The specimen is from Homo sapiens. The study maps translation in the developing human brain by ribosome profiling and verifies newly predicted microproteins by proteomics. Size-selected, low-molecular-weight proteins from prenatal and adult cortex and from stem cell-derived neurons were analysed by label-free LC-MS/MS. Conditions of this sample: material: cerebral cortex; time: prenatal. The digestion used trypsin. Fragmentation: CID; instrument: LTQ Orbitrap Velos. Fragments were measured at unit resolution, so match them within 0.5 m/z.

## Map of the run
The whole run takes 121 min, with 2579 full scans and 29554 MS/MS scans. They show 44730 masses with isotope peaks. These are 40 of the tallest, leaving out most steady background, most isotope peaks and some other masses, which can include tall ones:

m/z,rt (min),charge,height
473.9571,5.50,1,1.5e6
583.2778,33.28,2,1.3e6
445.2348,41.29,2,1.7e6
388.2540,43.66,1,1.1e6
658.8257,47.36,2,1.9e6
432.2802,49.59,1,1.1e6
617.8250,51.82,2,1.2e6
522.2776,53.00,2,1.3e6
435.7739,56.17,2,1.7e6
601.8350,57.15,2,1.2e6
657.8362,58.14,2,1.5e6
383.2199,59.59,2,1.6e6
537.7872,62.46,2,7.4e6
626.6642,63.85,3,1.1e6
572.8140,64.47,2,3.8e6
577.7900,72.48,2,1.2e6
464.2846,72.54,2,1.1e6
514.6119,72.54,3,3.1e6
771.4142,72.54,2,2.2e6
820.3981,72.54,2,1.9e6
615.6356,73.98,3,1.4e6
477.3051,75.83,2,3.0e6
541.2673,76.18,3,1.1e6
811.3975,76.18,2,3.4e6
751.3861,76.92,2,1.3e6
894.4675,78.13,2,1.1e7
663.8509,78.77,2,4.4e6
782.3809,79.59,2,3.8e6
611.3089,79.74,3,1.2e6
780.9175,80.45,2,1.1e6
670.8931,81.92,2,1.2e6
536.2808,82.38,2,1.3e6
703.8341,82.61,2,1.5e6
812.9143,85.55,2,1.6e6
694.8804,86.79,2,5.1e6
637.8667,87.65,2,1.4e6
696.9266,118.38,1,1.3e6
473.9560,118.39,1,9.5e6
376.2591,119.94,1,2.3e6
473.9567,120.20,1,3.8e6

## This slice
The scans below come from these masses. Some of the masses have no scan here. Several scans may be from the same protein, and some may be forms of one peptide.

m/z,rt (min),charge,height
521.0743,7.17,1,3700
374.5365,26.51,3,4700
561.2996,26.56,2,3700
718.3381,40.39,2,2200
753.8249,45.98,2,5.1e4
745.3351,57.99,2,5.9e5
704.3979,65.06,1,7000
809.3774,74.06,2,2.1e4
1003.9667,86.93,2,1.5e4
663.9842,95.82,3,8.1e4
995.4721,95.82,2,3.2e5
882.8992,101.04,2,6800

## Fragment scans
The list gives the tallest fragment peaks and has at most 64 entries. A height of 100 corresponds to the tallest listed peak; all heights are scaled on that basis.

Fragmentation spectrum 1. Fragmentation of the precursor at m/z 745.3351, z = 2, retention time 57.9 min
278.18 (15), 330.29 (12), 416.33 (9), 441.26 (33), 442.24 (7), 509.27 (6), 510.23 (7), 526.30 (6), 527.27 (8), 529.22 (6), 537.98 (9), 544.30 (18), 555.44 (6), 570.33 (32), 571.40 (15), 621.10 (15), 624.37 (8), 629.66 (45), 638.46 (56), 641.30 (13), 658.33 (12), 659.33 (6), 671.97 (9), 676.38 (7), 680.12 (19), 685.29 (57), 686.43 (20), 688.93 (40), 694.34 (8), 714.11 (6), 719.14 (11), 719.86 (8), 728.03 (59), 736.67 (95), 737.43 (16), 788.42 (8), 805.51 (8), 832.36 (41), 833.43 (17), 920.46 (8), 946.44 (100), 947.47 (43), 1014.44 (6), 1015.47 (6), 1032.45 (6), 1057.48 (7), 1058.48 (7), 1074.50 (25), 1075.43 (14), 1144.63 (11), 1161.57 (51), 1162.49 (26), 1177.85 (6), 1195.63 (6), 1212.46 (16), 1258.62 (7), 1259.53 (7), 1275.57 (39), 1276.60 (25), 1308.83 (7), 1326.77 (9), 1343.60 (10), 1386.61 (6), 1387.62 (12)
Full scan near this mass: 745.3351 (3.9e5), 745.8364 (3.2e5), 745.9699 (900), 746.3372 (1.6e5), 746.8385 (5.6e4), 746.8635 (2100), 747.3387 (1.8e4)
Peak annotations: 278.18 y2 +MK | 441.26 y3 +Y | 570.33 y4 +E | 685.29 y5 +D | 832.36 y6 +F | 946.44 y7 +N | 1074.50 y8 +Q | 537.98 y8^2 | 1161.57 y9 +S | 1275.57 y10 +N | 638.46 y10^2 | 688.93 y11^2 +T | 416.33 b4 | 544.30 b5 +Q | 658.33 b6 +N | 805.51 b7 +F | 920.46 b8 +D | 1212.46 b10 +EY | 1343.60 b11 +M | 1057.48 y8-NH3 | 1258.62 y10-NH3 | 526.30 b5-H2O | 527.27 b5-NH3 | 641.30 b6-NH3 | 788.42 b7-NH3 | 1032.45 b9-NH3 | 1195.63 b10-NH3 | 736.67 parent-H2O^2 | 442.24 y3 13C | 571.40 y4 13C | 659.33 b6 13C | 686.43 y5 13C | 833.43 y6 13C | 947.47 y7 13C | 1075.43 y8 13C | 1162.49 y9 13C | 1259.53 y10-NH3 13C | 1276.60 y10 13C
Shortlist:
1) LTNSQNFDEYMK (prob. 99%)
Protein: Fatty acid-binding protein, brain (FABP7, O15540)

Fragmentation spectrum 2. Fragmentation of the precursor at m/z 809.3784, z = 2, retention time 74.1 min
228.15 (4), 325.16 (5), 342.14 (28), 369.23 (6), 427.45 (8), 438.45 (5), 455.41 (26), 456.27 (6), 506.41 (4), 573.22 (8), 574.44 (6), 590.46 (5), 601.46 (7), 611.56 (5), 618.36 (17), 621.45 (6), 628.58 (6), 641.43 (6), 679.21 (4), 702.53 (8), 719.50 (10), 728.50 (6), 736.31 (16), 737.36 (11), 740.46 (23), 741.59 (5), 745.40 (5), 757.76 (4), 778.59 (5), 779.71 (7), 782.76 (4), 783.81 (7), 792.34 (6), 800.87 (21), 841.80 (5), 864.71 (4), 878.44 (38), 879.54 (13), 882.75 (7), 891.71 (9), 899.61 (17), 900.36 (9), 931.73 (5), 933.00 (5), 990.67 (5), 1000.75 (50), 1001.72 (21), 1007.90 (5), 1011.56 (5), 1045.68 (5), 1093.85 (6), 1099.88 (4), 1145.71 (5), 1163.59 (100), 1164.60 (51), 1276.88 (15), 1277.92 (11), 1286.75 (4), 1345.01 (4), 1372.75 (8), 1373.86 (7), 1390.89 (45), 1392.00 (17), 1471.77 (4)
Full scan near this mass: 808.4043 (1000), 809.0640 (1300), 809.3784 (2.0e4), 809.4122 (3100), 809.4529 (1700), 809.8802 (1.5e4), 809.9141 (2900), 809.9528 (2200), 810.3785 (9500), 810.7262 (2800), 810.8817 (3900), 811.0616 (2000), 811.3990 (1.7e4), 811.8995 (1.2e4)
Peak annotations: 506.41 y4 | 621.45 y5 +D | 736.31 y6 +D | 899.61 y7 +Y | 1000.75 y8 +T | 1163.59 y9 +Y | 1276.88 y10 +I | 1390.89 y11 +N | 342.14 b3 +NIN | 455.41 b4 +I | 618.36 b5 +Y | 719.50 b6 +T | 882.75 b7 +Y | 1471.77 b12 | 1145.71 y9-H2O | 325.16 b3-NH3 | 438.45 b4-NH3 | 601.46 b5-NH3 | 702.53 b6-NH3 | 864.71 b7-H2O | 427.45 a4 | 590.46 a5 | 456.27 b4 13C | 1001.72 y8 13C | 1164.60 y9 13C | 1277.92 y10 13C | 1392.00 y11 13C
Shortlist:
1) NINIYTYDDMEVK (prob. 99%)
Protein: Stathmin-2 (STMN2, Q93045)

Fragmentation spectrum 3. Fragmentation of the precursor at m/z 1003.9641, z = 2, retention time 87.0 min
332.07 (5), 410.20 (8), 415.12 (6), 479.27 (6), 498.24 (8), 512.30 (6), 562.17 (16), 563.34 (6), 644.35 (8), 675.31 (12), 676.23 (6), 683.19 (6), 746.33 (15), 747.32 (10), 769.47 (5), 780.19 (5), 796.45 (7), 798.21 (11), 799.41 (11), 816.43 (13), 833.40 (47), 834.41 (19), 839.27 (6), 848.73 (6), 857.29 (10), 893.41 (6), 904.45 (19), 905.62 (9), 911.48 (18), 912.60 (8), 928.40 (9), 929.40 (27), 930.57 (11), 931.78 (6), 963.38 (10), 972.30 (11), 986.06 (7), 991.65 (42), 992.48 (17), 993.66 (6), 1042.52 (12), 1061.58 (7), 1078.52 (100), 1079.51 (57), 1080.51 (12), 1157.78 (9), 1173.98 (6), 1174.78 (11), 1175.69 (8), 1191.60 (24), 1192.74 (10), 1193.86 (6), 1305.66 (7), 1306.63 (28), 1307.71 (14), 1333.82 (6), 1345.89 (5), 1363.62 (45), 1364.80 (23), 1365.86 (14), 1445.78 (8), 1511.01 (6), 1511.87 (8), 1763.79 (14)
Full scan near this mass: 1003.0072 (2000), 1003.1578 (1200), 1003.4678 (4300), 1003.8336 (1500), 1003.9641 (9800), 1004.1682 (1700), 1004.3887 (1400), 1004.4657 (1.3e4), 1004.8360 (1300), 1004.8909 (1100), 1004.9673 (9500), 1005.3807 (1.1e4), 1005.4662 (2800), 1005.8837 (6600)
Peak annotations: 415.12 y4 | 562.17 y5 +M[+15.9949] | 675.31 y6 +I | 746.33 y7 +A | 833.40 y8 +S | 904.45 y9 +A | 991.65 y10 +S | 1078.52 y11 +S | 1191.60 y12 +L | 1306.63 y13 +N[+0.9840] | 1363.62 y14 +G | 410.20 b3 +FFD | 644.35 b5 +SF | 929.40 b8 +GN[+0.9840]L | 1445.78 b14 | 1763.79 b17 +M[+15.9949]GN | 1061.58 y11-NH3 | 479.27 b4-H2O | 683.19 b6-H2O | 798.21 b7-H2O | 911.48 b8-H2O | 799.41 y16^2 or b7-NH3 | 816.43 y8-NH3 or b7 | 563.34 y5 13C | 676.23 y6 13C | 834.41 y8 13C | 905.62 y9 13C | 912.60 b8-H2O 13C | 992.48 y10 13C | 1079.51 y11 13C | 1192.74 y12 13C | 1307.71 y13 13C | 1364.80 y14 13C
Shortlist:
1) FFDSFGN[+0.9840]LSSASAIM[+15.9949]GNPK (prob. 98%)
Protein: Hemoglobin subunit gamma-2 (HBG2, P69892) (or a close relative)

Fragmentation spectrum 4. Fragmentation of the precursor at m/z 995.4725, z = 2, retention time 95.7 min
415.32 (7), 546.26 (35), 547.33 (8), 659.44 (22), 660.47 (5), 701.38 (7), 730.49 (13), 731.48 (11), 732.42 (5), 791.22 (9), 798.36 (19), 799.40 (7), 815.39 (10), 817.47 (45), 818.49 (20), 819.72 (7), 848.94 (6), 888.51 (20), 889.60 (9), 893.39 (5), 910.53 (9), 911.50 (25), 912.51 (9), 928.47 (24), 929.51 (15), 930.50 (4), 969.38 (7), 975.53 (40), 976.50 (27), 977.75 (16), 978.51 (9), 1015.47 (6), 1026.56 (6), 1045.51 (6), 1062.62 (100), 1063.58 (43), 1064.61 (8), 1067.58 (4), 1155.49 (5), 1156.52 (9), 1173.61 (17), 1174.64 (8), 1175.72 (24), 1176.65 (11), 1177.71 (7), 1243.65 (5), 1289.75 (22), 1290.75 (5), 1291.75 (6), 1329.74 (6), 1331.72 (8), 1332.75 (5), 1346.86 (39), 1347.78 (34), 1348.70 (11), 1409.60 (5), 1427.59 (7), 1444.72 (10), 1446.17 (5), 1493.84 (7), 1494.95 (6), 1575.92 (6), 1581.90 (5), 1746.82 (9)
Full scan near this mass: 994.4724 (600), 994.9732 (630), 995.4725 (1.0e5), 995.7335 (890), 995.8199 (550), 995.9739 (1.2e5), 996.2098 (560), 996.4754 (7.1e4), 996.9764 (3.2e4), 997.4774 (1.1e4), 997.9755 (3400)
Compared with scan 3, this peptide measures about 16.98 Da lighter. The peaks in common include that scan's y4. Moved by the same mass: that scan's b17 to 1746.82, y13 to 1289.75, y14 to 1346.86.
Peak annotations: 415.32 y4 | 546.26 y5 +M | 659.44 y6 +I | 730.49 y7 +A | 817.47 y8 +S | 888.51 y9 +A | 975.53 y10 +S | 1062.62 y11 +S | 1175.72 y12 +L | 1289.75 y13 +N | 1346.86 y14 +G | 1493.84 y15 +F | 791.22 y16^2 +S | 701.38 b6 | 815.39 b7 +N | 928.47 b8 +L | 1015.47 b9 +S | 1173.61 b11 +SA | 1331.72 b13 +SA | 1444.72 b14 +I | 1575.92 b15 +M | 1746.82 b17 +GN | 1045.51 y11-NH3 | 1329.74 y14-NH3 | 798.36 b7-NH3 | 910.53 b8-H2O | 911.50 b8-NH3 | 1155.49 b11-H2O | 1156.52 b11-NH3 | 1243.65 b12-NH3 | 1427.59 b14-NH3 | 547.33 y5 13C | 660.47 y6 13C | 818.49 y8 13C | 889.60 y9 13C | 912.51 b8-NH3 13C | 929.51 b8 13C | 976.50 y10 13C | 1063.58 y11 13C | 1174.64 b11 13C | 1176.65 y12 13C | 1290.75 y13 13C | 1332.75 b13 13C | 1347.78 y14 13C | 1494.95 y15 13C
Shortlist:
1) FFDSFGNLSSASAIMGNPK (prob. 99%)
Protein: Hemoglobin subunit gamma-2 (HBG2, P69892) (or a close relative)

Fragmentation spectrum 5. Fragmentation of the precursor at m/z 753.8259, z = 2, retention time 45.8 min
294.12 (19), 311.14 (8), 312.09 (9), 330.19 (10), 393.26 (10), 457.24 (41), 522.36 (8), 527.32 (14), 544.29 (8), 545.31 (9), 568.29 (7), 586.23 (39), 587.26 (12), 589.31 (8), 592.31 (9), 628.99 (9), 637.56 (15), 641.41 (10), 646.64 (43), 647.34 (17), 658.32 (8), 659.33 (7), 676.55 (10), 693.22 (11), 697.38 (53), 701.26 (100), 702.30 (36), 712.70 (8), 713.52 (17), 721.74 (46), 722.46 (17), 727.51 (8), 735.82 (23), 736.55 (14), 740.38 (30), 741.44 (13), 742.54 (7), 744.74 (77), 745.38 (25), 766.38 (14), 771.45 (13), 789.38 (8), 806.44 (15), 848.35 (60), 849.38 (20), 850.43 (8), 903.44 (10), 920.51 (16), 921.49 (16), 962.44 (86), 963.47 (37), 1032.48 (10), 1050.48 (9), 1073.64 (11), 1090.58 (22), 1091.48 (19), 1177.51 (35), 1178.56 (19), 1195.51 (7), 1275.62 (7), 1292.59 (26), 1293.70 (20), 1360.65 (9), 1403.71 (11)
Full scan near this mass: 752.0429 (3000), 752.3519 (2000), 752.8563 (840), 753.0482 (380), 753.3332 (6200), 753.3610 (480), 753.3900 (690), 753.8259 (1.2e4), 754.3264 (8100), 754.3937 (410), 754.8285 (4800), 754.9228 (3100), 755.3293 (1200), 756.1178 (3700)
Relative to scan 1, the neutral mass is about 16.98 Da heavier. Shifted by that mass, divided by the ion's charge: that scan's b11 to 1360.65, y10 to 1292.59, y10^2 to 646.64, y11^2 to 697.38.
Peak annotations: 294.12 y2 +M[+15.9949]K | 457.24 y3 +Y | 586.23 y4 +E | 701.26 y5 +D | 848.35 y6 +F | 962.44 y7 +N | 1090.58 y8 +Q | 1177.51 y9 +S | 589.31 y9^2 | 1292.59 y10 +N[+0.9840] | 646.64 y10^2 | 697.38 y11^2 +T | 330.19 b3 +LTN[+0.9840] | 545.31 b5 +SQ | 659.33 b6 +N | 806.44 b7 +F | 1050.48 b9 +DE | 1360.65 b11 +YM[+15.9949] | 568.29 y4-H2O | 1275.62 y10-NH3 | 312.09 b3-H2O | 527.32 b5-H2O | 641.41 b6-H2O | 789.38 b7-NH3 | 903.44 b8-H2O | 1032.48 b9-H2O | 1195.51 b10-H2O | 744.74 parent-H2O^2 | 587.26 y4 13C | 702.30 y5 13C | 849.38 y6 13C | 963.47 y7 13C | 1091.48 y8 13C | 1178.56 y9 13C | 1293.70 y10 13C
Shortlist:
1) LTN[+0.9840]SQNFDEYM[+15.9949]K (prob. 75%)
2) LTNSQN[+0.9840]FDEYM[+15.9949]K (prob. 15%)
3) LTNSQ[+0.9840]NFDEYM[+15.9949]K (prob. 5%)
The fragments leave the site open.
Protein: Fatty acid-binding protein, brain (FABP7, O15540)

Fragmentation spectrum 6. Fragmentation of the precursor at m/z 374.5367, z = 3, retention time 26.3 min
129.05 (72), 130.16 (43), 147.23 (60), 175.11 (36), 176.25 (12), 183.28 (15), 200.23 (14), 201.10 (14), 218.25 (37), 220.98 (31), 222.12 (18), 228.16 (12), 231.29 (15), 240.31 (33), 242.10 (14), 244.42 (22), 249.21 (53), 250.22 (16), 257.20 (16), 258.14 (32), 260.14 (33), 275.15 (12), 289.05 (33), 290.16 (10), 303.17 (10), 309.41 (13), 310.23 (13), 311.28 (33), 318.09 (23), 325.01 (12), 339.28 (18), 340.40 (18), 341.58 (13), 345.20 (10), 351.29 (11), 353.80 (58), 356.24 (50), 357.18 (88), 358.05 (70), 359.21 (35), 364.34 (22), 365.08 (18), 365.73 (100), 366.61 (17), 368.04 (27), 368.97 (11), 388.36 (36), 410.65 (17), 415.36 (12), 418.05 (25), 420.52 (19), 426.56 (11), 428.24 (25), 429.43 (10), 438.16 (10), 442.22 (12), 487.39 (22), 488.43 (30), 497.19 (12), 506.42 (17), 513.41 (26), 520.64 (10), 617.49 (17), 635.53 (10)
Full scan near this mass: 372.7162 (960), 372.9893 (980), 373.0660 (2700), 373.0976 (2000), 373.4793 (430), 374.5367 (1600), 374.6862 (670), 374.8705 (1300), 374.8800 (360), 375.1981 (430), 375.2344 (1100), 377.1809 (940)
Peak annotations: 147.23 y1 +K | 260.14 y2 +L | 635.53 y5 +FDI | 487.39 b4 | 318.09 b5^2 or y5^2 | 488.43 y4 or b8^2
Shortlist:
1) QDRSFDILK (prob. 98%)
Protein: Isoform 5 of Rho guanine nucleotide exchange factor 28 (ARHGEF28, Q8N1W1-5)

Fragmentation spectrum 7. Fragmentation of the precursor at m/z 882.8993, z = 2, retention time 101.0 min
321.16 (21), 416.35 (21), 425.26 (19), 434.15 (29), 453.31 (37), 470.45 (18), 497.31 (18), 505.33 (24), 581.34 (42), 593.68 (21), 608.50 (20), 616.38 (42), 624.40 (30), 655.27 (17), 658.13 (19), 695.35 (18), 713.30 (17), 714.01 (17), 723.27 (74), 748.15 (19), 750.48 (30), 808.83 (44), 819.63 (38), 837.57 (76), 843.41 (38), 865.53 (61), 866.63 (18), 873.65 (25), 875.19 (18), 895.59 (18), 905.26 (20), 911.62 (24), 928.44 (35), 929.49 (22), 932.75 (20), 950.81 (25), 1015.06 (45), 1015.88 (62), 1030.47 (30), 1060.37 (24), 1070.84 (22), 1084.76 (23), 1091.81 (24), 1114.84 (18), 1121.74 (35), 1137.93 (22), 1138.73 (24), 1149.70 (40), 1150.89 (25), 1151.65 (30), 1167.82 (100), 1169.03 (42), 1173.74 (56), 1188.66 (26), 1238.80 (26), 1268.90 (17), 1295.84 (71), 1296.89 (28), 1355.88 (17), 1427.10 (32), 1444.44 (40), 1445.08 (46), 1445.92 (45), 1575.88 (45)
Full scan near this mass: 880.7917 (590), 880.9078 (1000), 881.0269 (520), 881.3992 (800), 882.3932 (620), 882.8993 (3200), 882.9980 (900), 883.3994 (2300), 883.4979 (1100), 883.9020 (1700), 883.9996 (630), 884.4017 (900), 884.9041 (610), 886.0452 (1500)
Relative to scan 4, the neutral mass is about 225.15 Da lighter. Shared peaks include scan 4's b8, b11, b14 and b15. Shifted by that mass: scan 4's y5 to 321.16 (y3 here), y6 to 434.15 (y4 here), y7 to 505.33 (y5 here), y10 to 750.48 (y8 here), y11 to 837.57 (y9 here).
Peak annotations: 321.16 y3 +MGN | 434.15 y4 +I | 505.33 y5 +A | 750.48 y8 +SAS | 837.57 y9 +S | 950.81 y10 +L | 1121.74 y12 +GN | 1268.90 y13 +F | 1355.88 y14 +S | 497.31 b4 | 928.44 b8 | 1173.74 b11 +SSA | 1445.08 b14 +SAI | 1575.88 b15 +M | 416.35 y4-H2O | 911.62 b8-NH3 | 1084.76 b10-H2O | 929.49 b8 13C | 1445.92 b14 13C
Shortlist:
1) FFDSFGNLSSASAIMGN (prob. 99%)
Protein: Hemoglobin subunit gamma-2 (HBG2, P69892) (or a close relative)

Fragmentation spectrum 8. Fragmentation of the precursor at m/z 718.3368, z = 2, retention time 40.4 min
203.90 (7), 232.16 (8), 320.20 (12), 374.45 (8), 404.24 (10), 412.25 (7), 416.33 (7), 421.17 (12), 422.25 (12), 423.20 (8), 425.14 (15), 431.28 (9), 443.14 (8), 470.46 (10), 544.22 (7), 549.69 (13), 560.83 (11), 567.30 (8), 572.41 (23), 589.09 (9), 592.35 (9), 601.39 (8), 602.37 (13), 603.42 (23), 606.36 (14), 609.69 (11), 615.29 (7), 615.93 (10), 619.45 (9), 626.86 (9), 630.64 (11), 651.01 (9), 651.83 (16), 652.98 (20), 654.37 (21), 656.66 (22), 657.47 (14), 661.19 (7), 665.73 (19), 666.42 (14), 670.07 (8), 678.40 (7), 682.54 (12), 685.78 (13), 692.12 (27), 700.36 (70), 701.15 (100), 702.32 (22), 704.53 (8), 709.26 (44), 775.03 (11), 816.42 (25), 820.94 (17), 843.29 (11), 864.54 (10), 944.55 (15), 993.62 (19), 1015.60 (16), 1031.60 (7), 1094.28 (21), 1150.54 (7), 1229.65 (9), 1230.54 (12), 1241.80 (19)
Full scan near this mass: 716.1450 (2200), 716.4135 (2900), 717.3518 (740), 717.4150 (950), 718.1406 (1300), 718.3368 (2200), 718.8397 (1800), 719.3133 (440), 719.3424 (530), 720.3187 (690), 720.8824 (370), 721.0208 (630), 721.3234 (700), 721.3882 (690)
Peak annotations: 320.20 y3 +ITS | 864.54 y8 | 993.62 y9 +E | 1241.80 y11 +FT | 572.41 b5 | 816.42 b7 +ED | 944.55 b8 +K | 1015.60 b9 +A | 1229.65 b11 +TI | 603.42 y6-NH3 | 709.26 parent-H2O^2
Shortlist:
1) GHFTEEDKATITS (prob. 99%)
Protein: Hemoglobin subunit gamma-2 (HBG2, P69892) (or a close relative)

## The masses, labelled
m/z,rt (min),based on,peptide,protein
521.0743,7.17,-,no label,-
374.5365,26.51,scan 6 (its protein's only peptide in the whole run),QDRSFDILK,ARHGEF28 (rests on one peptide)
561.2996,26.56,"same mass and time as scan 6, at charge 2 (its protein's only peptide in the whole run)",QDRSFDILK,ARHGEF28 (rests on one peptide)
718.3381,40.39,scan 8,GHFTEEDKATITS,HBG2 (or a close relative)
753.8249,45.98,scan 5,LTN[+0.9840]SQNFDEYM[+15.9949]K (site uncertain),FABP7
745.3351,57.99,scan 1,LTNSQNFDEYMK,FABP7
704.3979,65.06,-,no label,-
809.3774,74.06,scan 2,NINIYTYDDMEVK,STMN2
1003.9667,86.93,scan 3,FFDSFGN[+0.9840]LSSASAIM[+15.9949]GNPK,HBG2 (or a close relative)
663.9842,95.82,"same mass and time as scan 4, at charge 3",FFDSFGNLSSASAIMGNPK,HBG2 (or a close relative)
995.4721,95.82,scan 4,FFDSFGNLSSASAIMGNPK,HBG2 (or a close relative)
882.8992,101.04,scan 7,FFDSFGNLSSASAIMGN,HBG2 (or a close relative)

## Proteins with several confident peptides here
- Scans 3, 4, 7 and 8: 3 peptides of Hemoglobin subunit gamma-2 (HBG2, P69892). These scans cover residues 2-14 and 42-60 of its 147 residues. Each could also come from a close relative.